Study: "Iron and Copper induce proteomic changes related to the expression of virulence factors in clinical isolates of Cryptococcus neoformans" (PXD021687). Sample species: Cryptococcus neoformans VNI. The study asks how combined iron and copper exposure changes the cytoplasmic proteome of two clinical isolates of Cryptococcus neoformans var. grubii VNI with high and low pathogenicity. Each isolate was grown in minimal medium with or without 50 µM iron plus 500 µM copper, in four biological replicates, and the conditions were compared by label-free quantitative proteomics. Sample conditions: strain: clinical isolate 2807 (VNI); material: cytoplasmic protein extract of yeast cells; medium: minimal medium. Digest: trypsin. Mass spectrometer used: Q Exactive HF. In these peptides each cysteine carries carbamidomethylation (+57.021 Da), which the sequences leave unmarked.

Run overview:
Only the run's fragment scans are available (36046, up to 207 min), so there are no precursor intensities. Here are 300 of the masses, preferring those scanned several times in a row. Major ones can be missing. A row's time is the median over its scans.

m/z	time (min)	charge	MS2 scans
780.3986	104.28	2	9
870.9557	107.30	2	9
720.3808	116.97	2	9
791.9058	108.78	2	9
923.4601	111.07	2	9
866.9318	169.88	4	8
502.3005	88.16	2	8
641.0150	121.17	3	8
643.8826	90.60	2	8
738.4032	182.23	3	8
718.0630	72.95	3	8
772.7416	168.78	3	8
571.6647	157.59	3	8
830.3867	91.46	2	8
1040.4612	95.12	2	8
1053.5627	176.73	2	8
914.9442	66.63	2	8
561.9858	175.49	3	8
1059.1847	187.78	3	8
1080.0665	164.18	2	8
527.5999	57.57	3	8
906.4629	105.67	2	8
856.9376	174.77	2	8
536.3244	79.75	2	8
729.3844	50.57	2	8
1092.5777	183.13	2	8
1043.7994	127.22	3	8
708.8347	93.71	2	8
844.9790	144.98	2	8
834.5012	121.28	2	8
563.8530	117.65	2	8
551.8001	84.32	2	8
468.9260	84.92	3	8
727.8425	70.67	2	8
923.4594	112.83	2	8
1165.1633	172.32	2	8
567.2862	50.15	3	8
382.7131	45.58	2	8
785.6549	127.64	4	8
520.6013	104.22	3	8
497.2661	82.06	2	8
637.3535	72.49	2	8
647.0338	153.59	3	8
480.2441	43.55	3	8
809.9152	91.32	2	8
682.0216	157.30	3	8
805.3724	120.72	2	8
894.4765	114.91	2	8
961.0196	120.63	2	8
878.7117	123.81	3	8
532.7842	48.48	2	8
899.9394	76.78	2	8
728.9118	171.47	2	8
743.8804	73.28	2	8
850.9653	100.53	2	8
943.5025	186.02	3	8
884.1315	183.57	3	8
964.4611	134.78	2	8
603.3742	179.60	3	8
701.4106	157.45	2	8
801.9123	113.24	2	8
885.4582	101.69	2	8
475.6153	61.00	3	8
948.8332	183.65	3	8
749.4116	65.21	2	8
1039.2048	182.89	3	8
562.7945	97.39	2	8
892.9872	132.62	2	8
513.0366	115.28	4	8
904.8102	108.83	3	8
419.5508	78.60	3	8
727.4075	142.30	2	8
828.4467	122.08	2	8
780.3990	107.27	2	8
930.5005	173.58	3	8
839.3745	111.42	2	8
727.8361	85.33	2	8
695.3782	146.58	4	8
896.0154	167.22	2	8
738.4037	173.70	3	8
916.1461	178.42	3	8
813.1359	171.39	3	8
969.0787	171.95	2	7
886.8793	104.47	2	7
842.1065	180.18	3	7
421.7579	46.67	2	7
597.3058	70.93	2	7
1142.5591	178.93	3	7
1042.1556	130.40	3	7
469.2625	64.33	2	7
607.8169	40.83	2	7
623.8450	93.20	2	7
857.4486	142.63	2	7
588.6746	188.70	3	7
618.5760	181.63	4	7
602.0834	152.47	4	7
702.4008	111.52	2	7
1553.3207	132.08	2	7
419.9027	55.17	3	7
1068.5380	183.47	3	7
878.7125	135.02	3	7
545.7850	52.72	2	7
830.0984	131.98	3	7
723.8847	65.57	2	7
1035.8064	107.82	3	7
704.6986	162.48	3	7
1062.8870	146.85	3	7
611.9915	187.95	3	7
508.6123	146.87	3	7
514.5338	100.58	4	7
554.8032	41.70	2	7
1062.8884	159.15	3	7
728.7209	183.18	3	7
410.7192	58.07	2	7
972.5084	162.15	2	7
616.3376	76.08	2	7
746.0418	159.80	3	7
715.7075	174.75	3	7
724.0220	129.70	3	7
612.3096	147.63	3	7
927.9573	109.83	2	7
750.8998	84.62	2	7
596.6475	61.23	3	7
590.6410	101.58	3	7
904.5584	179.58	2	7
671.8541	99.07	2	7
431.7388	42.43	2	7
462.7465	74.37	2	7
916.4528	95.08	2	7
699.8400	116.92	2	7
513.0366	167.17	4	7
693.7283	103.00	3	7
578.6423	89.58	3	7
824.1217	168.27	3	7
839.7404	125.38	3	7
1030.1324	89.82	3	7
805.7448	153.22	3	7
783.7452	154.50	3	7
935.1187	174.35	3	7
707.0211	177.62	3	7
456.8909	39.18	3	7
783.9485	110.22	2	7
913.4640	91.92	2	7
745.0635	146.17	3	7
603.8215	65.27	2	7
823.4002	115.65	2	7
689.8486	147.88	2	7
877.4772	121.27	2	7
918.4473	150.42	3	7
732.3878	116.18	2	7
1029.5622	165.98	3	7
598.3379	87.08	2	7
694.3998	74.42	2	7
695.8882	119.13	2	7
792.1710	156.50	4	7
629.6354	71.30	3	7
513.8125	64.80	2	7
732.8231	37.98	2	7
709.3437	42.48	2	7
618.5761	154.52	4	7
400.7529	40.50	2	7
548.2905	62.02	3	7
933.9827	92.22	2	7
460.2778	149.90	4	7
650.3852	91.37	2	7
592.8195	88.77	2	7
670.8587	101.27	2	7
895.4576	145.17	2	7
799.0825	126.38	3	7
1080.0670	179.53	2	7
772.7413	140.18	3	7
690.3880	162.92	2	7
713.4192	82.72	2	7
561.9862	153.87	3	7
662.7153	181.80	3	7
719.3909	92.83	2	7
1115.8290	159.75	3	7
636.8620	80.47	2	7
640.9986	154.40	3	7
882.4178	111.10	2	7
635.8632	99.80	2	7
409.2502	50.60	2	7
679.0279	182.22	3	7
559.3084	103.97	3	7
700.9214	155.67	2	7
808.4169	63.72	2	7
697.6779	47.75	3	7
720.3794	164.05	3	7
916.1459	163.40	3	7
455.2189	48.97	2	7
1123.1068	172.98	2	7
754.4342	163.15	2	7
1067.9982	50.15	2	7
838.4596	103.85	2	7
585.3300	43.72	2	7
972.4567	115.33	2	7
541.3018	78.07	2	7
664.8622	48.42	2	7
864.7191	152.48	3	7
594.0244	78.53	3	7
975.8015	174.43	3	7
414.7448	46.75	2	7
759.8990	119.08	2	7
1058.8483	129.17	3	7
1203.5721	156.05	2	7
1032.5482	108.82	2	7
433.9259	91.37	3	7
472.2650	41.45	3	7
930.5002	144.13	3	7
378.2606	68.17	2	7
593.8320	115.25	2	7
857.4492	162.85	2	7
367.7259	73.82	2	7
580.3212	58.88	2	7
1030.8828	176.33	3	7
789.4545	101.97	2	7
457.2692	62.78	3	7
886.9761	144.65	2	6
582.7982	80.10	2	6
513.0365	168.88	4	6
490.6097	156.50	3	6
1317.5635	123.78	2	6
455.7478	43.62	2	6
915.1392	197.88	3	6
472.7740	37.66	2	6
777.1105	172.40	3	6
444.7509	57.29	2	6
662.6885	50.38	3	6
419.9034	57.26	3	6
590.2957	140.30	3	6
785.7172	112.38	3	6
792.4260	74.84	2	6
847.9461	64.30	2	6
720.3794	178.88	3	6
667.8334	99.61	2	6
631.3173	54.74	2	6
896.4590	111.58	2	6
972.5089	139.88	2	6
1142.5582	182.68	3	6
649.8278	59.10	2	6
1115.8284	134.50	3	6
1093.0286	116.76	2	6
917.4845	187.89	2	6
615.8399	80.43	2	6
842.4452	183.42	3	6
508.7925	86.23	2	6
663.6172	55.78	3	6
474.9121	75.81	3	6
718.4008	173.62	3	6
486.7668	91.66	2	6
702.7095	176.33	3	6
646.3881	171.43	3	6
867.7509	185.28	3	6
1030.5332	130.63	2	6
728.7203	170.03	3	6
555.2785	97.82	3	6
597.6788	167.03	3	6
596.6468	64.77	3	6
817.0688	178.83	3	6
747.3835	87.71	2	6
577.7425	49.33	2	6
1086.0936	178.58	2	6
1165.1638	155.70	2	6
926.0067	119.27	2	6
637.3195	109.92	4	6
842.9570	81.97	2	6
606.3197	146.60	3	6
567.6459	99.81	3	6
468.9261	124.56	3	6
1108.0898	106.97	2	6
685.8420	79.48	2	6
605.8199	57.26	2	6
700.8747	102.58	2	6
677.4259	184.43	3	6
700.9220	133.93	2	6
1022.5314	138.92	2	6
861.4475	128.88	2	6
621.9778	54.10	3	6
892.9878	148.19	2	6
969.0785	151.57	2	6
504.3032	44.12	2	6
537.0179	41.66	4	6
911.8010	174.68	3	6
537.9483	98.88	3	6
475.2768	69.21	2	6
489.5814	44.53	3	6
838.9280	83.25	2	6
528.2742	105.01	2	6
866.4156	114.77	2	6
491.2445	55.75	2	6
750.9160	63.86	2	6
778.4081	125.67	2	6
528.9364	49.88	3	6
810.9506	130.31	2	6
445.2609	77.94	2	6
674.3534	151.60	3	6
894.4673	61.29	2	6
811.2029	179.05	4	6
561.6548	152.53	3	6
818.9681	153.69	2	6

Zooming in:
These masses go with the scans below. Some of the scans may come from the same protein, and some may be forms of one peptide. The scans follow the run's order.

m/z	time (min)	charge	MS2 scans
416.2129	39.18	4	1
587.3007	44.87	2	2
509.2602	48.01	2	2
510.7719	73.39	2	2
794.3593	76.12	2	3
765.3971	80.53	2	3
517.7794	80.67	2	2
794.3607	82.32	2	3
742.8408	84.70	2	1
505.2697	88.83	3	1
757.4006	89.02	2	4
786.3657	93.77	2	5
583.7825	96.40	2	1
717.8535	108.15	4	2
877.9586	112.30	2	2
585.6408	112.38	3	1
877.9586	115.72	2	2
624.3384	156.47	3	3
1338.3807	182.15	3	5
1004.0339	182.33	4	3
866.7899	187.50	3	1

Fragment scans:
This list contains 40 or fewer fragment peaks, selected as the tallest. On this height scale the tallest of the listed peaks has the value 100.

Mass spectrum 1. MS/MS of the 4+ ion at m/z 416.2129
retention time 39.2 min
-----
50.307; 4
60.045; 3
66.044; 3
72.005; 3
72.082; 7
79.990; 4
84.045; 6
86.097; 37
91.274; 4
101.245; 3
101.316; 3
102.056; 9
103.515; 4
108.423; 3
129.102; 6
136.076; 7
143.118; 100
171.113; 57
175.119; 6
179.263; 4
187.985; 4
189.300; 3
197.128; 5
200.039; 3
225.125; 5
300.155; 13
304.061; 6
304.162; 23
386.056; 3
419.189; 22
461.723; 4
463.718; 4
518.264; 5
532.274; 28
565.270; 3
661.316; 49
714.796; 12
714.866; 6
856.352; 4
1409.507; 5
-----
Shortlist: unknown

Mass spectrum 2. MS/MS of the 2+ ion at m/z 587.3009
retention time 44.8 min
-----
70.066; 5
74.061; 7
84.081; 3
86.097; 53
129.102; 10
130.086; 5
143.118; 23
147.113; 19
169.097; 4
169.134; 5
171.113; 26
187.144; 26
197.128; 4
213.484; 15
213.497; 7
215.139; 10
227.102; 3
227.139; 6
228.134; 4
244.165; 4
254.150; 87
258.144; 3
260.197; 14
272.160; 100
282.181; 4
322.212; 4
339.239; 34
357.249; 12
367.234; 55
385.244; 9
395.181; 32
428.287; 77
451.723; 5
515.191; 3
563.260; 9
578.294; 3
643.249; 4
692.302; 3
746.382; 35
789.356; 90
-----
Shortlist: {"GLTIPECQQK": 0.99}
From: Citrate synthase (CNAG_00061, J9VHV5)
Explained peaks:
- 272.160: b3
- 789.356: y6
- 254.150: b3-18
- 367.234: b4-18
- 86.097: immonium L/I
- 395.181: y6(2+)
- 187.144: internal-LT-28
- 171.113: b2
- 143.118: a2
- 147.113: y1
- 357.249: a4
- 215.139: internal-LT
- 129.102: y1-18
- 385.244: b4
- 563.260: y4
- 74.061: immonium T
- 451.723: y7(2+)
- 70.066: immonium P
- 130.086: y1-17
- 244.165: a3
- 643.249: internal-PECQQ
- 197.128: internal-LT-18
- 515.191: internal-PECQ
- 258.144: y2-17
- 578.294: prec-18(2+)
- 84.081: immonium K-17
- 227.102: internal-PE
- 692.302: y5

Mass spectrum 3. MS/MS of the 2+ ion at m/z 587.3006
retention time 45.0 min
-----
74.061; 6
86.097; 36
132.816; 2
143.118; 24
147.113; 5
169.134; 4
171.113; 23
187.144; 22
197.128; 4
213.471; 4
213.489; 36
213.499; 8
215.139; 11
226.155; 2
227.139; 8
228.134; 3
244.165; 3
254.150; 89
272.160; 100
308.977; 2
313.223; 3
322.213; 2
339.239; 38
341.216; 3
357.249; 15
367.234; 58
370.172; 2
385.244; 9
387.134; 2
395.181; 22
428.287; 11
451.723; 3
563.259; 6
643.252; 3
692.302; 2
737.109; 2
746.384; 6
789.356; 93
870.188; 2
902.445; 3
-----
The same precursor as scan 2 and at about the same time. The peaks in common include that scan's b3, b4, y1, y4, y5, y6, y6(2+) and y7(2+).
Shortlist: {"GLTIPECQQK": 0.99}
From: Citrate synthase (CNAG_00061, J9VHV5)
Explained peaks:
- 272.160: b3
- 789.356: y6
- 254.150: b3-18
- 367.234: b4-18
- 86.097: immonium L/I
- 143.118: a2
- 171.113: b2
- 187.144: internal-LT-28
- 395.181: y6(2+)
- 357.249: a4
- 215.139: internal-LT
- 385.244: b4
- 563.259: y4
- 74.061: immonium T
- 147.113: y1
- 197.128: internal-LT-18
- 451.723: y7(2+)
- 643.252: internal-PECQQ
- 244.165: a3
- 902.445: y7
- 692.302: y5
- 387.134: internal-PEC

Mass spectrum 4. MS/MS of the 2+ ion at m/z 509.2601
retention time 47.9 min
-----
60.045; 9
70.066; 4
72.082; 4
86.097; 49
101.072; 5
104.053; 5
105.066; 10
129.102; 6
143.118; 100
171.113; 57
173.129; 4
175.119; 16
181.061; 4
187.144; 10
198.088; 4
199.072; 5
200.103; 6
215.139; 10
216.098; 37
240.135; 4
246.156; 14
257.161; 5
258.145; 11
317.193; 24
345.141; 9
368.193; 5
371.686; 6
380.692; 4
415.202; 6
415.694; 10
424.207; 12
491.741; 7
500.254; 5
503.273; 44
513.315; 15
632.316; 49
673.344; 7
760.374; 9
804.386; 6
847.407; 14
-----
Shortlist: {"GLSQEWAAR": 0.99}
From: Citrate synthase (CNAG_00061, J9VHV5)
Explained peaks:
- 143.118: a2
- 171.113: b2
- 86.097: immonium L/I
- 632.316: y5
- 503.273: y4
- 216.098: internal-SQ
- 317.193: y3
- 175.119: y1
- 847.407: y7
- 246.156: y2
- 424.207: y7(2+)
- 258.145: b3
- 415.694: y7-17(2+)
- 345.141: internal-SQE
- 60.045: immonium S
- 760.374: y6
- 371.686: y6-18(2+)
- 415.202: y7-18(2+)
- 101.072: immonium Q
- 500.254: prec-18(2+)
- 368.193: b4-18
- 240.135: b3-18
- 198.088: internal-SQ-18
- 380.692: y6(2+)

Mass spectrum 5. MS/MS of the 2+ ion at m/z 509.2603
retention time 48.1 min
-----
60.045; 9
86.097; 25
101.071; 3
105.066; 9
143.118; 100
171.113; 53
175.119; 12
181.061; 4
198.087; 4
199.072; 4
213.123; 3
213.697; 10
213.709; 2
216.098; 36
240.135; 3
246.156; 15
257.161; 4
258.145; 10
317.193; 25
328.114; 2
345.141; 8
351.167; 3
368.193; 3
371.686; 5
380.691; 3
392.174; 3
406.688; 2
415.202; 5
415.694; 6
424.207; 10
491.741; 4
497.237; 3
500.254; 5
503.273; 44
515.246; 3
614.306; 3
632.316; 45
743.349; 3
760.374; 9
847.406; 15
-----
The same precursor as scan 4 and at about the same time. The peaks in common include scan 4's y2, y3, y4, y5, y6, y6(2+), y7 and y7(2+).
Shortlist: {"GLSQEWAAR": 0.99}
From: Citrate synthase (CNAG_00061, J9VHV5)
Explained peaks:
- 143.118: a2
- 171.113: b2
- 632.316: y5
- 503.273: y4
- 216.098: internal-SQ
- 86.097: immonium L/I
- 317.193: y3
- 246.156: y2
- 847.406: y7
- 175.119: y1
- 258.145: b3
- 424.207: y7(2+)
- 760.374: y6
- 60.045: immonium S
- 345.141: internal-SQE
- 415.694: y7-17(2+)
- 415.202: y7-18(2+)
- 500.254: prec-18(2+)
- 371.686: y6-18(2+)
- 198.087: internal-SQ-18
- 515.246: b5
- 368.193: b4-18
- 101.071: immonium Q
- 240.135: b3-18
- 380.691: y6(2+)
- 614.306: y5-18
- 743.349: y6-17
- 497.237: b5-18

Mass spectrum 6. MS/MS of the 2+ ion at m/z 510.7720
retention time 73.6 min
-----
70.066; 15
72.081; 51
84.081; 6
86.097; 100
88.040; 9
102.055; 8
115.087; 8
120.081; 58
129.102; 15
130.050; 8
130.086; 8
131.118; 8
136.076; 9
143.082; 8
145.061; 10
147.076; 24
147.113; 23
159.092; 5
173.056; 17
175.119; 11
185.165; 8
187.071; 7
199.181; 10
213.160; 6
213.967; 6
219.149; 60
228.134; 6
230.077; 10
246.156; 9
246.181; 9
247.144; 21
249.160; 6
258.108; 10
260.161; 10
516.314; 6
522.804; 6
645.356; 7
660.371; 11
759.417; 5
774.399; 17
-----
Shortlist: {"FVEELIDR": 0.99}
From: Citrate synthase (CNAG_00061, J9VHV5)
Explained peaks:
- 86.097: immonium L/I
- 219.149: a2
- 120.081: immonium F
- 72.081: immonium V
- 247.144: b2
- 774.399: y6
- 175.119: y1
- 88.040: immonium D
- 102.055: immonium E
- 645.356: y5
- 516.314: y4

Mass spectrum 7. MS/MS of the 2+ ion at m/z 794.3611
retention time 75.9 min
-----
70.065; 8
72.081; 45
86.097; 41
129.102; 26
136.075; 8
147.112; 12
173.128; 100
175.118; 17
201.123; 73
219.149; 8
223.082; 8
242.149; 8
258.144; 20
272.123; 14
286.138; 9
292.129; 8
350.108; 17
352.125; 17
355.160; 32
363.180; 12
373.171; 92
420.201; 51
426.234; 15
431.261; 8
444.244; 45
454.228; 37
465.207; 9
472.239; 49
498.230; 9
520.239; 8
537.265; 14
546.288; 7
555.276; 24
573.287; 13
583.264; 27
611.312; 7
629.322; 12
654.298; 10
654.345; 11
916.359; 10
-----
Shortlist: {"SLGDVTVDM[+15.9949]AYGGMR": 0.99}
From: Citrate synthase (CNAG_00061, J9VHV5)
Explained peaks:
- 173.128: a2
- 373.171: b4
- 201.123: b2
- 420.201: y4
- 472.239: b5
- 72.081: immonium V
- 444.244: a5
- 86.097: immonium L/I
- 454.228: b5-18
- 355.160: b4-18
- 583.264: y5
- 555.276: b6-18
- 258.144: b3
- 175.118: y1
- 272.123: internal-GDV
- 573.287: b6
- 363.180: y3
- 654.345: b7-18
- 916.359: y8
- 654.298: y6
- 286.138: internal-LGD
- 136.075: immonium Y
- 292.129: internal-AYG

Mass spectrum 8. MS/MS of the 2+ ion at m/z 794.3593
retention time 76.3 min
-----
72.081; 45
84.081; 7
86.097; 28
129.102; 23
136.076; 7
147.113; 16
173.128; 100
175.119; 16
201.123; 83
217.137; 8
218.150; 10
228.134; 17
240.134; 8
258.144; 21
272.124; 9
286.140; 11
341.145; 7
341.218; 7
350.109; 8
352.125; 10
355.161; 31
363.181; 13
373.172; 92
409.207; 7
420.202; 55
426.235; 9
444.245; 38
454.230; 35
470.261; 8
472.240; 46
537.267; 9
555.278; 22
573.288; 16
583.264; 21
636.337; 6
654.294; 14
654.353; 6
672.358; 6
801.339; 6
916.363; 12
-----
The same precursor as scan 7 and at about the same time. Shared peaks include that scan's b4, b5, b6, y1, y3, y4, y5 and y8.
Shortlist: {"SLGDVTVDM[+15.9949]AYGGMR": 0.99}
From: Citrate synthase (CNAG_00061, J9VHV5)
Explained peaks:
- 173.128: a2
- 373.172: b4
- 201.123: b2
- 420.202: y4
- 472.240: b5
- 72.081: immonium V
- 444.245: a5
- 454.230: b5-18
- 355.161: b4-18
- 86.097: immonium L/I
- 555.278: b6-18
- 583.264: y5
- 258.144: b3
- 573.288: b6
- 175.119: y1
- 363.181: y3
- 916.363: y8
- 286.140: internal-LGD
- 272.124: internal-GDV
- 240.134: b3-18
- 136.076: immonium Y
- 672.358: b7
- 801.339: y7

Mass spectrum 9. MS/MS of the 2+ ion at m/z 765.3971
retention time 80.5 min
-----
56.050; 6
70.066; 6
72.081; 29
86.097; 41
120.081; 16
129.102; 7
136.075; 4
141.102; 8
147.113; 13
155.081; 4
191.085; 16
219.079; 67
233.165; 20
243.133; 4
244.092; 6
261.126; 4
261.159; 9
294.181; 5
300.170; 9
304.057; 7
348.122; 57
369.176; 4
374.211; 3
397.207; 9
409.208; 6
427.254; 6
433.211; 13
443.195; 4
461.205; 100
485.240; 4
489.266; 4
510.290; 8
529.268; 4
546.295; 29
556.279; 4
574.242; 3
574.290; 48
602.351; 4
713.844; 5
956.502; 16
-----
Shortlist: {"M[+15.9949]AELIPQEIENVK": 0.99}
From: Citrate synthase (CNAG_00061, J9VHV5)
Explained peaks:
- 461.205: b4
- 219.079: b2
- 348.122: b3
- 574.290: b5
- 86.097: immonium L/I
- 72.081: immonium V
- 546.295: a5
- 956.502: y8
- 191.085: a2
- 147.113: y1
- 433.211: a4
- 397.207: b4-64
- 510.290: b5-64
- 129.102: y1-18
- 427.254: internal-AELI
- 70.066: immonium P
- 244.092: internal-EN
- 443.195: b4-18
- 155.081: b2-64
- 556.279: b5-18
- 243.133: internal-EL
- 602.351: y5
- 489.266: y4

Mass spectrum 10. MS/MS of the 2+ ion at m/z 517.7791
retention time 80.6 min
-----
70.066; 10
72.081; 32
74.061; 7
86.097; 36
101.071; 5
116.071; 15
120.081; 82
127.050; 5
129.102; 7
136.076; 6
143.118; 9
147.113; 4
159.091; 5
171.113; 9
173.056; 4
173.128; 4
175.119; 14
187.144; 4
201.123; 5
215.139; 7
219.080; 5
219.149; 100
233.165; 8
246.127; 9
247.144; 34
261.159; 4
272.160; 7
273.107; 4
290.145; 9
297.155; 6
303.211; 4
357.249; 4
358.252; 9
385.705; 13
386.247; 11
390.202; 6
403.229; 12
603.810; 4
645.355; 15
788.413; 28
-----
Relative to scan 6, this peptide measures about 14.01 Da heavier. The peaks in common include scan 6's b2, y1 and y5. Shifted by that mass: scan 6's y6 to 788.413.
Shortlist: {"FVE[+14.0157]ELIDR": 0.90}
From: Citrate synthase (CNAG_00061, J9VHV5)
Explained peaks:
- 219.149: a2
- 120.081: immonium F
- 86.097: immonium L/I
- 247.144: b2
- 72.081: immonium V
- 788.413: y6
- 645.355: y5
- 175.119: y1
- 385.705: y6-18(2+)
- 403.229: y3
- 290.145: y2
- 390.202: b3
- 273.107: internal-E[+14.0157]E

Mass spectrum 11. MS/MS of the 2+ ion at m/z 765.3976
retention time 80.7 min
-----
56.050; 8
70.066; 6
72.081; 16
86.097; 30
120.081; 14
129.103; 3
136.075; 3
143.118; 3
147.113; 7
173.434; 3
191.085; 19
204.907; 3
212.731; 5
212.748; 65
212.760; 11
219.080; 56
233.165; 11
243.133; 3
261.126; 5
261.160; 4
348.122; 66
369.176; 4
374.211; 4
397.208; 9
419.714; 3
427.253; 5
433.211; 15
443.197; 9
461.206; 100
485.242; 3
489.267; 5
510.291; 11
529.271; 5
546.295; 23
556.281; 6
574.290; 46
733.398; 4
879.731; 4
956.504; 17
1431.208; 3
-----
Same precursor as scan 9 and at about the same time. The peaks in common include that scan's b2, b3, b4, b5, y1, y4 and y8.
Shortlist: {"M[+15.9949]AELIPQEIENVK": 0.99}
From: Citrate synthase (CNAG_00061, J9VHV5)
Explained peaks:
- 461.206: b4
- 348.122: b3
- 219.080: b2
- 574.290: b5
- 86.097: immonium L/I
- 546.295: a5
- 191.085: a2
- 956.504: y8
- 72.081: immonium V
- 433.211: a4
- 510.291: b5-64
- 443.197: b4-18
- 397.208: b4-64
- 147.113: y1
- 556.281: b5-18
- 70.066: immonium P
- 489.267: y4
- 427.253: internal-AELI
- 733.398: prec-64(2+)
- 243.133: internal-EL
- 129.103: y1-18

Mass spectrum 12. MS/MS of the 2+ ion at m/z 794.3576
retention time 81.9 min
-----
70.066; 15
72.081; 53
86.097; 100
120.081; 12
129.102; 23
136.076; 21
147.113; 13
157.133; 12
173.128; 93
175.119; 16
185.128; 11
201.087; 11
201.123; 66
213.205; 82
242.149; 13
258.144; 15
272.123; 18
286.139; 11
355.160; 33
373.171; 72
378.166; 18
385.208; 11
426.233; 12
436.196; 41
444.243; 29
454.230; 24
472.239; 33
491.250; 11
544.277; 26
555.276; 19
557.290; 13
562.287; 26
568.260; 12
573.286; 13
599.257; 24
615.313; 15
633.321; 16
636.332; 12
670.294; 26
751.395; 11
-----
Same precursor as scan 8, but 6 min later. A modification may sit on another residue here, which would move the fragments between the two sites. The peaks in common include that scan's b2, b3, b4, b5, b6 and y1.
Shortlist: {"SLGDVTVDMAYGGM[+15.9949]R": 0.99}
From: Citrate synthase (CNAG_00061, J9VHV5)
Explained peaks:
- 86.097: immonium L/I
- 173.128: a2
- 373.171: b4
- 201.123: b2
- 72.081: immonium V
- 436.196: y4
- 472.239: b5
- 355.160: b4-18
- 444.243: a5
- 670.294: y6
- 599.257: y5
- 454.230: b5-18
- 136.076: immonium Y
- 555.276: b6-18
- 272.123: internal-GDV
- 175.119: y1
- 258.144: b3
- 573.286: b6
- 385.208: internal-LGDV
- 286.139: internal-LGD

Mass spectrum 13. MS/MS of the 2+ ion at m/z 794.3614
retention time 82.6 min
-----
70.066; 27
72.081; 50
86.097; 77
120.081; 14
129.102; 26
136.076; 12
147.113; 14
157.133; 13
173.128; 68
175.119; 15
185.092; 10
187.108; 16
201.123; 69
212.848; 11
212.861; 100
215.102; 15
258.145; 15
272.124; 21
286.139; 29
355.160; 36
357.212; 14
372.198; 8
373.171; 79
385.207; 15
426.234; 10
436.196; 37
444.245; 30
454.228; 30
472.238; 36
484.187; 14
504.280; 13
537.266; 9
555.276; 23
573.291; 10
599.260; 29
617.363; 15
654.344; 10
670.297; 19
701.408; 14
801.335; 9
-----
The same precursor as scan 7, but 7 min later. A modification may sit on another residue here, which would move the fragments between the two sites. The peaks in common include that scan's b2, b3, b4, b5, b6 and y1.
Shortlist: {"SLGDVTVDMAYGGM[+15.9949]R": 0.99}
From: Citrate synthase (CNAG_00061, J9VHV5)
Explained peaks:
- 373.171: b4
- 86.097: immonium L/I
- 201.123: b2
- 173.128: a2
- 72.081: immonium V
- 436.196: y4
- 355.160: b4-18
- 472.238: b5
- 454.228: b5-18
- 444.245: a5
- 286.139: internal-LGD
- 599.260: y5
- 555.276: b6-18
- 272.124: internal-GDV
- 670.297: y6
- 187.108: internal-DV-28
- 385.207: internal-LGDV
- 215.102: internal-DV
- 258.145: b3
- 175.119: y1
- 136.076: immonium Y
- 573.291: b6
- 654.344: b7-18
- 801.335: y7
- 372.198: y4-64

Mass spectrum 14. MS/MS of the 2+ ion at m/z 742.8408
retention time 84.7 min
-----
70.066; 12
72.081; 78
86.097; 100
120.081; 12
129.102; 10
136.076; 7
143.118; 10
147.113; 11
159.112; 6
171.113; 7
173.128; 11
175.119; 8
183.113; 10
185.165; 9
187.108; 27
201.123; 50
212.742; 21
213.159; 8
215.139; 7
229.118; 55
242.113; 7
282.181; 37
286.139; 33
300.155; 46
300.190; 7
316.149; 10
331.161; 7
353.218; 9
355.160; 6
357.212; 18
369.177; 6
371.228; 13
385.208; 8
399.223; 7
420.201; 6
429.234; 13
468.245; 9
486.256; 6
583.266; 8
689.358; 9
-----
Relative to scan 8, this peptide measures about 103.04 Da lighter. The peaks in common include that scan's y1, y4 and y5.
Shortlist: {"LGDVTVDMAYGGMR": 0.65}
From: Citrate synthase (CNAG_00061, J9VHV5), if the peptide is right
Explained peaks:
- 86.097: immonium L/I
- 72.081: immonium V
- 282.181: internal-VTV-18
- 286.139: b3
- 357.212: a4
- 316.149: internal-DVT
- 143.118: a2
- 468.245: b5-18
- 175.119: y1
- 583.266: y5
- 385.208: b4
- 136.076: immonium Y
- 171.113: b2
- 300.190: internal-VTV
- 486.256: b5
- 420.201: y4

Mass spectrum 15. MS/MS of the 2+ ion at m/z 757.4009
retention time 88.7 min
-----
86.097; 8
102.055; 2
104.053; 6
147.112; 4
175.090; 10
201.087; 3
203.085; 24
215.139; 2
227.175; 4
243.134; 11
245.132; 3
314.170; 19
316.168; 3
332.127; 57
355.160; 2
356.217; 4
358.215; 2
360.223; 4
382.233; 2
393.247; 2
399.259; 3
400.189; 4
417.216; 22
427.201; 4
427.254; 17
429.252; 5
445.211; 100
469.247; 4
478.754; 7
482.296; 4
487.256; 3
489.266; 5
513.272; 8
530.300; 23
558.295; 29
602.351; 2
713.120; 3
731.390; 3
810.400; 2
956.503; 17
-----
Compared with scan 9, this peptide measures about 15.99 Da lighter. Shared peaks include scan 9's y1, y4, y5 and y8. Shifted by that mass: scan 9's b2 to 203.085, b3 to 332.127, b4 to 445.211, b5 to 558.295.
Shortlist: {"MAELIPQEIENVK": 0.99}
From: Citrate synthase (CNAG_00061, J9VHV5)
Explained peaks:
- 445.211: b4
- 332.127: b3
- 558.295: b5
- 203.085: b2
- 530.300: a5
- 417.216: a4
- 314.170: internal-AEL
- 956.503: y8
- 427.254: internal-AELI
- 243.134: internal-EL
- 175.090: a2
- 86.097: immonium L/I
- 478.754: y8(2+)
- 104.053: immonium M
- 489.266: y4
- 360.223: y3
- 356.217: internal-ELI
- 227.175: internal-LI
- 427.201: b4-18
- 147.112: y1
- 201.087: internal-AE
- 731.390: y6
- 355.160: internal-PQE
- 602.351: y5
- 102.055: immonium E
- 215.139: internal-EL-28

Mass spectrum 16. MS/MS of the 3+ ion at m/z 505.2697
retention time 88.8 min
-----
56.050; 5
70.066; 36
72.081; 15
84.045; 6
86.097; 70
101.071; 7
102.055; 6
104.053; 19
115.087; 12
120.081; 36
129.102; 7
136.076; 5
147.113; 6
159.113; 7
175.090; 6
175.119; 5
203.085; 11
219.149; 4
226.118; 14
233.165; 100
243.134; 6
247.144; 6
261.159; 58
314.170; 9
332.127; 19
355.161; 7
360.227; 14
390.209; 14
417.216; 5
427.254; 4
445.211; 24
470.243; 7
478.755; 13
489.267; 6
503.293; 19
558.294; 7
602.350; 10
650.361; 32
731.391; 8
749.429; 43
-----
Same neutral mass as scan 15, at another charge and at about the same time. The peaks in common include that scan's b4, b5, y1, y3, y4, y5, y6 and y8(2+).
Shortlist: {"MAELIPQEIENVK": 0.99}
From: Citrate synthase (CNAG_00061, J9VHV5)
Explained peaks:
- 86.097: immonium L/I
- 70.066: immonium P
- 445.211: b4
- 332.127: b3
- 104.053: immonium M
- 72.081: immonium V
- 360.227: y3
- 478.755: y8(2+)
- 203.085: b2
- 602.350: y5
- 314.170: internal-AEL
- 731.391: y6
- 558.294: b5
- 470.243: y8-17(2+)
- 355.161: internal-PQE
- 101.071: immonium Q
- 129.102: y1-18
- 175.090: a2
- 84.045: immonium E-18
- 147.113: y1
- 489.267: y4
- 102.055: immonium E
- 417.216: a4
- 427.254: internal-AELI

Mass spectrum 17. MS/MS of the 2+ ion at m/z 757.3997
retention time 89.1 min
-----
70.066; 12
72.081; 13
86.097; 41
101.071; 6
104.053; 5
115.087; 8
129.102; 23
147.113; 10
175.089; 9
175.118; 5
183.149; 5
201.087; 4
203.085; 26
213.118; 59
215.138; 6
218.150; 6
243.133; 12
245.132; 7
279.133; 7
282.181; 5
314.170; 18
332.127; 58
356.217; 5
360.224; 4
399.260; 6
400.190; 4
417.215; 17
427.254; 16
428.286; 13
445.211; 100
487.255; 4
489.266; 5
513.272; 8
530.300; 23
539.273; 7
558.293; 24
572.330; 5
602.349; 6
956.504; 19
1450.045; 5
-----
The same precursor as scan 15 and at about the same time. Shared peaks include that scan's b3, b4, b5, y1, y3, y4, y5 and y8.
Shortlist: {"MAELIPQEIENVK": 0.99}
From: Citrate synthase (CNAG_00061, J9VHV5)
Explained peaks:
- 445.211: b4
- 332.127: b3
- 86.097: immonium L/I
- 203.085: b2
- 558.293: b5
- 129.102: y1-18
- 530.300: a5
- 956.504: y8
- 314.170: internal-AEL
- 417.215: a4
- 427.254: internal-AELI
- 72.081: immonium V
- 243.133: internal-EL
- 70.066: immonium P
- 147.113: y1
- 175.089: a2
- 215.138: internal-EL-28
- 101.071: immonium Q
- 602.349: y5
- 356.217: internal-ELI
- 104.053: immonium M
- 489.266: y4
- 201.087: internal-AE
- 360.224: y3

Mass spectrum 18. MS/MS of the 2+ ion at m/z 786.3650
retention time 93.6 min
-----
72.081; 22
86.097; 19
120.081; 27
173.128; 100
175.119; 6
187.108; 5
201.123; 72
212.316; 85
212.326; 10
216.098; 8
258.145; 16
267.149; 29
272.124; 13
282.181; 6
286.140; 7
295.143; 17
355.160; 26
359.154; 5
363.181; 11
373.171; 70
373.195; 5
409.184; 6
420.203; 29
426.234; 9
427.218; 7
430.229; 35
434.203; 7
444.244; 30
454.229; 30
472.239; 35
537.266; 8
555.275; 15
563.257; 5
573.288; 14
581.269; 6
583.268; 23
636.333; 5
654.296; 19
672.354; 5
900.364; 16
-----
Compared with scan 12, the neutral mass is about 15.99 Da lighter. Shared peaks include that scan's b2, b3, b4, b5, b6 and y1. Moved by the same mass: that scan's y4 to 420.203, y5 to 583.268, y6 to 654.296.
Shortlist: {"SLGDVTVDMAYGGMR": 0.99}
From: Citrate synthase (CNAG_00061, J9VHV5)
Explained peaks:
- 173.128: a2
- 201.123: b2
- 373.171: b4
- 472.239: b5
- 444.244: a5
- 454.229: b5-18
- 420.203: y4
- 355.160: b4-18
- 583.268: y5
- 72.081: immonium V
- 86.097: immonium L/I
- 654.296: y6
- 258.145: b3
- 900.364: y8
- 555.275: b6-18
- 573.288: b6
- 272.124: internal-GDV
- 363.181: y3
- 286.140: internal-LGD
- 175.119: y1
- 672.354: b7

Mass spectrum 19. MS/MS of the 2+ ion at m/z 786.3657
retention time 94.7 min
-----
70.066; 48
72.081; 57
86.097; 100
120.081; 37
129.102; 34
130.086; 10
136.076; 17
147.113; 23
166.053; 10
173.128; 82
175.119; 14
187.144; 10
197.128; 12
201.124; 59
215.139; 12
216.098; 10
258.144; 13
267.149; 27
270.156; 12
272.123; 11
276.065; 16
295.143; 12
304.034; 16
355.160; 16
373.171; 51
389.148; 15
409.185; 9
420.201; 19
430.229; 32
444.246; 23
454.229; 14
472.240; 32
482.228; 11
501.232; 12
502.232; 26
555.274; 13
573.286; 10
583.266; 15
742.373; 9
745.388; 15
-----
Same precursor as scan 18. The peaks in common include scan 18's b2, b3, b4, b5, b6, y1, y4 and y5.
Shortlist: {"SLGDVTVDMAYGGMR": 0.99}
From: Citrate synthase (CNAG_00061, J9VHV5)
Explained peaks:
- 86.097: immonium L/I
- 173.128: a2
- 201.124: b2
- 72.081: immonium V
- 373.171: b4
- 472.240: b5
- 444.246: a5
- 420.201: y4
- 136.076: immonium Y
- 355.160: b4-18
- 583.266: y5
- 175.119: y1
- 454.229: b5-18
- 555.274: b6-18
- 258.144: b3
- 272.123: internal-GDV
- 573.286: b6

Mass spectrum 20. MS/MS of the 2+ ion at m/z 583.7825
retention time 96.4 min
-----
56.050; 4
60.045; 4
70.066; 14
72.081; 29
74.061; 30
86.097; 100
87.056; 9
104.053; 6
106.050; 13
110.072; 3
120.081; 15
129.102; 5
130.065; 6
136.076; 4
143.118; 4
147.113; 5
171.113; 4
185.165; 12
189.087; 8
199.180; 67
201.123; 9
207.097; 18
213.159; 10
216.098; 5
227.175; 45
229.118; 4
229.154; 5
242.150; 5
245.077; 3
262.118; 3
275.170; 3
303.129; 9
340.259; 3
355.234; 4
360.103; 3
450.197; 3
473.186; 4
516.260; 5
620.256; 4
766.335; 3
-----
Shortlist: unidentified

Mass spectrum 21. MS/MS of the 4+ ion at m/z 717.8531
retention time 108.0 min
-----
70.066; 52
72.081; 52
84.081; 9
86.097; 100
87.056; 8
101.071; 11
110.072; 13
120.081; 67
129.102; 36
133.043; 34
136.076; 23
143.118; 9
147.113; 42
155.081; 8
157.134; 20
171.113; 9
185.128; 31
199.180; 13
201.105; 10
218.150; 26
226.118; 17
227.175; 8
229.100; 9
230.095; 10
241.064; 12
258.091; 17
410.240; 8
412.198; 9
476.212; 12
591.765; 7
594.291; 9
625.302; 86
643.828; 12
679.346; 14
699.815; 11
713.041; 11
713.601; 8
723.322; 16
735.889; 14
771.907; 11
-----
Shortlist: {"CPNTLHPMTQFAIAVNALNHDSAFAK": 0.90}
From: Citrate synthase (CNAG_00061, J9VHV5)
Explained peaks:
- 86.097: immonium L/I
- 120.081: immonium F
- 72.081: immonium V
- 70.066: immonium P
- 147.113: y1
- 129.102: y1-18
- 133.043: a1
- 185.128: internal-AI
- 218.150: y2
- 157.134: internal-AI-28
- 258.091: b2
- 723.322: b6
- 735.889: y14(2+)
- 679.346: y13(2+)
- 110.072: immonium H
- 643.828: y12(2+)
- 476.212: b8(2+)
- 699.815: b12(2+)
- 101.071: immonium Q
- 230.095: a2
- 201.105: internal-PM-28
- 84.081: immonium K-17
- 594.291: y11(2+)
- 143.118: internal-AV-28
- 229.100: internal-PM
- 171.113: internal-AV
- 87.056: immonium N
- 713.601: prec-17(4+)

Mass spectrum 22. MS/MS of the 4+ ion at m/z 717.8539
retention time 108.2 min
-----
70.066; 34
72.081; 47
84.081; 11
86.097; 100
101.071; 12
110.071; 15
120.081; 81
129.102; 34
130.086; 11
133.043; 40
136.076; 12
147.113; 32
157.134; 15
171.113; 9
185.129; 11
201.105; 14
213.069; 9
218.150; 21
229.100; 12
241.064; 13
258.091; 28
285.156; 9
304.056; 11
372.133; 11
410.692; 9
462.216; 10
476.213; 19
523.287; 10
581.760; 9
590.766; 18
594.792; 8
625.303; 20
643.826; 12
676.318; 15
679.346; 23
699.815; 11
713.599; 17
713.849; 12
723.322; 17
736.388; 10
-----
The same precursor as scan 21 and at about the same time. Shared peaks include scan 21's b2, b6, b8(2+), b12(2+), y1, y2, y12(2+) and y13(2+).
Shortlist: {"CPNTLHPMTQFAIAVNALNHDSAFAK": 0.90}
From: Citrate synthase (CNAG_00061, J9VHV5)
Explained peaks:
- 86.097: immonium L/I
- 120.081: immonium F
- 72.081: immonium V
- 133.043: a1
- 70.066: immonium P
- 129.102: y1-18
- 147.113: y1
- 258.091: b2
- 679.346: y13(2+)
- 218.150: y2
- 476.213: b8(2+)
- 590.766: b10(2+)
- 723.322: b6
- 713.599: prec-17(4+)
- 110.071: immonium H
- 157.134: internal-AI-28
- 201.105: internal-PM-28
- 713.849: prec-17(4+) isotope
- 229.100: internal-PM
- 643.826: y12(2+)
- 101.071: immonium Q
- 185.129: internal-AI
- 84.081: immonium K-17
- 130.086: y1-17
- 699.815: b12(2+)
- 372.133: b3
- 523.287: y5
- 581.760: b10-18(2+)
- 171.113: internal-AV
- 410.692: b7(2+)
- 285.156: internal-AVN

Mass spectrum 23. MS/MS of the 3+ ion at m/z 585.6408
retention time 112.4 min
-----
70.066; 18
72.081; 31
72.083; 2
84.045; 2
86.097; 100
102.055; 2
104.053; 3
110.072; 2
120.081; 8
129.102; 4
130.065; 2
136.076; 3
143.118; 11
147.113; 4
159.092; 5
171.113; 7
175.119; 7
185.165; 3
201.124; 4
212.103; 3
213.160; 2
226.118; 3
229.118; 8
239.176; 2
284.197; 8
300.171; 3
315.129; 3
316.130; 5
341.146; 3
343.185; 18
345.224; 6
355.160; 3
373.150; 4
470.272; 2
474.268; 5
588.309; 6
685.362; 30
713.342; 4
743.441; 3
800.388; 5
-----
Shortlist: {"GLIWEGSVLDPNEGIR": 0.99}
From: Citrate synthase (CNAG_00061, J9VHV5)
Explained peaks:
- 86.097: immonium L/I
- 72.081: immonium V
- 685.362: y6
- 70.066: immonium P
- 343.185: y6(2+)
- 143.118: a2
- 284.197: b3
- 229.118: internal-LD
- 175.119: y1
- 171.113: b2
- 588.309: y5
- 345.224: y3
- 159.092: immonium W
- 316.130: internal-WE
- 474.268: y4
- 800.388: y7
- 201.124: internal-LD-28
- 373.150: internal-WEG
- 185.165: internal-VL-28
- 212.103: internal-PN
- 341.146: internal-PNE
- 300.171: internal-IW
- 102.055: immonium E
- 470.272: b4
- 213.160: internal-VL
- 84.045: immonium E-18

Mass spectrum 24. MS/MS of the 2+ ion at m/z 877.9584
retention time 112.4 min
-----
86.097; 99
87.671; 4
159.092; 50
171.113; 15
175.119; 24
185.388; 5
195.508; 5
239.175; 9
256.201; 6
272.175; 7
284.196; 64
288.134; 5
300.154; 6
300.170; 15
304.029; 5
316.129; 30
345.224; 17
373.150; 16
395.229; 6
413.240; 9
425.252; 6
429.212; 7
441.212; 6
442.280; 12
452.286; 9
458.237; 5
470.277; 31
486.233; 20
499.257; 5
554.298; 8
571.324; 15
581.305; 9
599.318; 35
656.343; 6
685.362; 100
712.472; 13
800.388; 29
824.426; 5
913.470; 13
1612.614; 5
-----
Same neutral mass as scan 23, at another charge and at about the same time. The peaks in common include scan 23's b2, b3, b4, y1, y3, y6 and y7.
Shortlist: {"GLIWEGSVLDPNEGIR": 0.99}
From: Citrate synthase (CNAG_00061, J9VHV5)
Explained peaks:
- 685.362: y6
- 86.097: immonium L/I
- 284.196: b3
- 159.092: immonium W
- 599.318: b5
- 470.277: b4
- 316.129: internal-WE
- 800.388: y7
- 175.119: y1
- 486.233: internal-IWEG
- 345.224: y3
- 373.150: internal-WEG
- 171.113: b2
- 571.324: a5
- 300.170: internal-IW
- 913.470: y8
- 442.280: a4
- 581.305: b5-18
- 429.212: internal-IWE
- 272.175: internal-IW-28
- 656.343: b6
- 256.201: a3
- 300.154: internal-EGI
- 824.426: b8-18
- 288.134: internal-WE-28

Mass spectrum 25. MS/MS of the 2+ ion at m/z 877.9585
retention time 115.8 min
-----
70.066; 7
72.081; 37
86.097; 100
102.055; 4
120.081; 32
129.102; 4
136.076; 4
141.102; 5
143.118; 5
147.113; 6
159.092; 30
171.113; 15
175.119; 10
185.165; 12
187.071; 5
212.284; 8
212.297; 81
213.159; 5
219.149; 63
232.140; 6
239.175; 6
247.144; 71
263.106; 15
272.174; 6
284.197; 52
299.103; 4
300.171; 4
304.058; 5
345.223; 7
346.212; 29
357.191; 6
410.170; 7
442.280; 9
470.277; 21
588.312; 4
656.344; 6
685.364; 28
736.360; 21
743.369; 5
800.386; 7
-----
The same precursor as scan 24, but 3 min later. The peaks in common include that scan's b2, b3, b4, b6, y1, y3, y6 and y7.
Shortlist: {"GLIWEGSVLDPNEGIR": 0.99}
From: Citrate synthase (CNAG_00061, J9VHV5)
Explained peaks:
- 86.097: immonium L/I
- 284.197: b3
- 72.081: immonium V
- 159.092: immonium W
- 685.364: y6
- 470.277: b4
- 736.360: y13(2+)
- 171.113: b2
- 185.165: internal-VL-28
- 175.119: y1
- 442.280: a4
- 70.066: immonium P
- 345.223: y3
- 800.386: y7
- 272.174: internal-IW-28
- 656.344: b6
- 187.071: internal-EG
- 213.159: internal-VL
- 743.369: b7
- 143.118: a2
- 102.055: immonium E
- 300.171: internal-IW
- 588.312: y5

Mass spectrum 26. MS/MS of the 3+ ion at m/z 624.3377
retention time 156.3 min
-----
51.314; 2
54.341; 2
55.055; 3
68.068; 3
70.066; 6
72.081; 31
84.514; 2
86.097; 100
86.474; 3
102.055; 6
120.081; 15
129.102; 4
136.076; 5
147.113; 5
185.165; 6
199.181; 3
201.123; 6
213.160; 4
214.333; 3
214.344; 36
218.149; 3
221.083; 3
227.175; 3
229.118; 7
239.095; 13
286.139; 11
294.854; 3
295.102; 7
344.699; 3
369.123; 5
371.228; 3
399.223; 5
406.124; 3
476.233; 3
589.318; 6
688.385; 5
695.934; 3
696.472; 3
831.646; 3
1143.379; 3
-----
Shortlist: {"VENELGSIVEIVIEEAK": 0.90}
From: NADH dehydrogenase (Ubiquinone) 1 alpha subcomplex 5 (CNAG_06226, J9W0I3)
Explained peaks:
- 86.097: immonium L/I
- 72.081: immonium V
- 229.118: b2
- 201.123: a2
- 589.318: y5
- 185.165: internal-IV-28
- 102.055: immonium E
- 147.113: y1
- 688.385: y6
- 129.102: y1-18
- 213.160: internal-IV
- 371.228: internal-LGSI
- 344.699: y6(2+)
- 218.149: y2
- 476.233: y4

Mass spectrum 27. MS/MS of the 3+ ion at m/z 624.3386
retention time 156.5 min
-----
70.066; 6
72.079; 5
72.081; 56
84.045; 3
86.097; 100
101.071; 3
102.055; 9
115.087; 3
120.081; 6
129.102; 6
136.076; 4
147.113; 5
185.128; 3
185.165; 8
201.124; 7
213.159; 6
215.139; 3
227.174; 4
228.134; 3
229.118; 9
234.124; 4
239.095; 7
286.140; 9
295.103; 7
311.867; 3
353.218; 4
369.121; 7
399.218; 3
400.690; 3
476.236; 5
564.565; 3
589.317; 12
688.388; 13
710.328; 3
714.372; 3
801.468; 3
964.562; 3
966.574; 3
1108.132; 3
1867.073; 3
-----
Same precursor as scan 26 and at about the same time. Recurring here: that scan's b2, y1, y4, y5 and y6.
Shortlist: {"VENELGSIVEIVIEEAK": 0.90}
From: NADH dehydrogenase (Ubiquinone) 1 alpha subcomplex 5 (CNAG_06226, J9W0I3)
Explained peaks:
- 86.097: immonium L/I
- 72.081: immonium V
- 688.388: y6
- 589.317: y5
- 102.055: immonium E
- 229.118: b2
- 185.165: internal-IV-28
- 201.124: a2
- 213.159: internal-IV
- 129.102: y1-18
- 476.236: y4
- 147.113: y1
- 801.468: y7
- 84.045: immonium E-18

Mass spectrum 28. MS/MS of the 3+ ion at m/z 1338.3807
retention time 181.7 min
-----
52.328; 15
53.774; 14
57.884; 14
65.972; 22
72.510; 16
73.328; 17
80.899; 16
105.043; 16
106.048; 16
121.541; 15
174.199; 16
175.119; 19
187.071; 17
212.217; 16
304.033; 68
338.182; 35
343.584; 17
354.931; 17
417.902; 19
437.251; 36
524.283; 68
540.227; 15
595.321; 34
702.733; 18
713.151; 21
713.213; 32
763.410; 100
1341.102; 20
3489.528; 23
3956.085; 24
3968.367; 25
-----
Shortlist: {"ASTNITGLAVHPDPLPALTSIYTSTLSSLSQLPAASVYR": 0.60}
From: NADH dehydrogenase (Ubiquinone) 1 alpha subcomplex 5 (CNAG_06226, J9W0I3), if the peptide is right
Explained peaks:
- 763.410: y7
- 524.283: y4
- 437.251: y3
- 338.182: y2
- 595.321: y5
- 175.119: y1

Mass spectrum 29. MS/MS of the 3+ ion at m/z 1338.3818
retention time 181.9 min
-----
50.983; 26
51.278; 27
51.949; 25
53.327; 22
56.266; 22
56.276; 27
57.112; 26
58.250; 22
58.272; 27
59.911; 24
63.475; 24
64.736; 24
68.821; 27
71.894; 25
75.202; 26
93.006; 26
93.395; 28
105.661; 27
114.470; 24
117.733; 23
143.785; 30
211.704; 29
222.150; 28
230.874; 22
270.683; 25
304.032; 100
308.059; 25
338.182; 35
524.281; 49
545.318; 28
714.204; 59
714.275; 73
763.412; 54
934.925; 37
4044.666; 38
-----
Shortlist: {"ASTNITGLAVHPDPLPALTSIYTSTLSSLSQLPAASVYR": 0.60}
From: NADH dehydrogenase (Ubiquinone) 1 alpha subcomplex 5 (CNAG_06226, J9W0I3), if the peptide is right
Explained peaks:
- 763.412: y7
- 524.281: y4
- 338.182: y2

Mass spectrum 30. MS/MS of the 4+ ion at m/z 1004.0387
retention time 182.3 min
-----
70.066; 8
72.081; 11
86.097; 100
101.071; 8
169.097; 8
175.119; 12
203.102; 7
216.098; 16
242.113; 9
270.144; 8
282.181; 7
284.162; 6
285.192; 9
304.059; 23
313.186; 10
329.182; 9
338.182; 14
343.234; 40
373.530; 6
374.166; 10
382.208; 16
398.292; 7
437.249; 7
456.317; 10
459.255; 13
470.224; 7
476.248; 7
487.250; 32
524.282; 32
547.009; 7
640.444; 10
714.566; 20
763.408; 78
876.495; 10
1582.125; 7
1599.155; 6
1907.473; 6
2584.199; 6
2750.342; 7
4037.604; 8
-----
Shortlist: {"ASTNITGLAVHPDPLPALTSIYTSTLSSLSQLPAASVYR": 0.60}
From: NADH dehydrogenase (Ubiquinone) 1 alpha subcomplex 5 (CNAG_06226, J9W0I3), if the peptide is right
Explained peaks:
- 86.097: immonium L/I
- 763.408: y7
- 524.282: y4
- 487.250: b5
- 382.208: y7(2+)
- 216.098: internal-TN
- 338.182: y2
- 459.255: a5
- 175.119: y1
- 72.081: immonium V
- 876.495: y8
- 374.166: b4
- 242.113: b3-18
- 329.182: internal-TNI
- 70.066: immonium P
- 169.097: internal-PA
- 101.071: immonium Q
- 470.224: b5-17
- 437.249: y3
- 282.181: internal-LPA

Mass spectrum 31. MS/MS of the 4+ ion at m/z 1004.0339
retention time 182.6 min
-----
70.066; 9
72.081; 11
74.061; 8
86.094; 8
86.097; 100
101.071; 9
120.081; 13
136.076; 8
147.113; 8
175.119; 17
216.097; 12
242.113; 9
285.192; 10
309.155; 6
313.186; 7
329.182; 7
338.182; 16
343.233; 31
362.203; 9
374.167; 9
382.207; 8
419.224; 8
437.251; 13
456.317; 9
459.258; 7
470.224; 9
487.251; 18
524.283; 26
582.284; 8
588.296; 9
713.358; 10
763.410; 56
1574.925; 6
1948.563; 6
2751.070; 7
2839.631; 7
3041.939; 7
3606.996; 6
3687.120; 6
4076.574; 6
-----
Shortlist: {"ASTNITGLAVHPDPLPALTSIYTSTLSSLSQLPAASVYR": 0.60}
From: NADH dehydrogenase (Ubiquinone) 1 alpha subcomplex 5 (CNAG_06226, J9W0I3), if the peptide is right
Explained peaks:
- 86.097: immonium L/I
- 763.410: y7
- 524.283: y4
- 487.251: b5
- 175.119: y1
- 338.182: y2
- 437.251: y3
- 216.097: internal-TN
- 72.081: immonium V
- 70.066: immonium P
- 374.167: b4
- 588.296: b6
- 101.071: immonium Q
- 470.224: b5-17
- 242.113: b3-18
- 136.076: immonium Y
- 382.207: y7(2+)
- 74.061: immonium T
- 459.258: a5
- 329.182: internal-TNI

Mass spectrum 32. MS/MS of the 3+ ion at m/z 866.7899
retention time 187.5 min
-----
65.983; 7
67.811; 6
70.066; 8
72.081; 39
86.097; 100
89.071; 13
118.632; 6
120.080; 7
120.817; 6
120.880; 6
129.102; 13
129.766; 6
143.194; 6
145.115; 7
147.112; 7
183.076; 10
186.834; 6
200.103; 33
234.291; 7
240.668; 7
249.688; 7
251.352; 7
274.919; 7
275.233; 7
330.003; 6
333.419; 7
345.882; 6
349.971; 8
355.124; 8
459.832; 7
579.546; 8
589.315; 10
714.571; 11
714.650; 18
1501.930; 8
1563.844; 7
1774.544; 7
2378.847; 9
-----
Shortlist: {"AQGDVEKVENELGSIVEIVIEEAK": 0.60}
From: NADH dehydrogenase (Ubiquinone) 1 alpha subcomplex 5 (CNAG_06226, J9W0I3), if the peptide is right
Explained peaks:
- 86.097: immonium L/I
- 72.081: immonium V
- 200.103: b2
- 129.102: y1-18
- 589.315: y5
- 183.076: b2-17
- 355.124: b4-17
- 147.112: y1

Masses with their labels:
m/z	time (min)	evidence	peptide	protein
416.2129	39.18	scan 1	not assigned	-
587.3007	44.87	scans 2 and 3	GLTIPECQQK	Citrate synthase (J9VHV5)
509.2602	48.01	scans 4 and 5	GLSQEWAAR	Citrate synthase (J9VHV5)
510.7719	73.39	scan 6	FVEELIDR	Citrate synthase (J9VHV5)
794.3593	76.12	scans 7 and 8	SLGDVTVDM[+15.9949]AYGGMR	Citrate synthase (J9VHV5)
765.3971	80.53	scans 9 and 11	M[+15.9949]AELIPQEIENVK	Citrate synthase (J9VHV5)
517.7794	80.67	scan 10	FVE[+14.0157]ELIDR	Citrate synthase (J9VHV5)
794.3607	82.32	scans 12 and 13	SLGDVTVDMAYGGM[+15.9949]R	Citrate synthase (J9VHV5)
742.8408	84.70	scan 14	LGDVTVDMAYGGMR (uncertain)	Citrate synthase (J9VHV5), if the peptide is right
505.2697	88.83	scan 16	MAELIPQEIENVK	Citrate synthase (J9VHV5)
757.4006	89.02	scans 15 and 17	MAELIPQEIENVK	Citrate synthase (J9VHV5)
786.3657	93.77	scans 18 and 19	SLGDVTVDMAYGGMR	Citrate synthase (J9VHV5)
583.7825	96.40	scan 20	not assigned	-
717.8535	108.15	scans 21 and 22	CPNTLHPMTQFAIAVNALNHDSAFAK	Citrate synthase (J9VHV5)
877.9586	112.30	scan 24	GLIWEGSVLDPNEGIR	Citrate synthase (J9VHV5)
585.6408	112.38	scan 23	GLIWEGSVLDPNEGIR	Citrate synthase (J9VHV5)
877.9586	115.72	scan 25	GLIWEGSVLDPNEGIR	Citrate synthase (J9VHV5)
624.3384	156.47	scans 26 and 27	VENELGSIVEIVIEEAK	NADH dehydrogenase (Ubiquinone) 1 alpha subcomplex 5 (J9W0I3)
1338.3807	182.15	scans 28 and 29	ASTNITGLAVHPDPLPALTSIYTSTLSSLSQLPAASVYR (uncertain)	NADH dehydrogenase (Ubiquinone) 1 alpha subcomplex 5 (J9W0I3), if the peptide is right
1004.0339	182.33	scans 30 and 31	ASTNITGLAVHPDPLPALTSIYTSTLSSLSQLPAASVYR (uncertain)	NADH dehydrogenase (Ubiquinone) 1 alpha subcomplex 5 (J9W0I3), if the peptide is right
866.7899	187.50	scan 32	AQGDVEKVENELGSIVEIVIEEAK (uncertain)	NADH dehydrogenase (Ubiquinone) 1 alpha subcomplex 5 (J9W0I3), if the peptide is right

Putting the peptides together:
- Scans 2, 3, 4, 5, 6, 7, 8, 9, 10, 11, 12, 13, 15, 16, 17, 18, 19, 21, 22, 23, 24 and 25: 7 peptides of Citrate synthase (CNAG_00061, J9VHV5). These scans cover residues 37-49, 59-73, 77-92, 95-104, 136-144 and 150-183 of its 464 residues. Scan 14 may belong here too.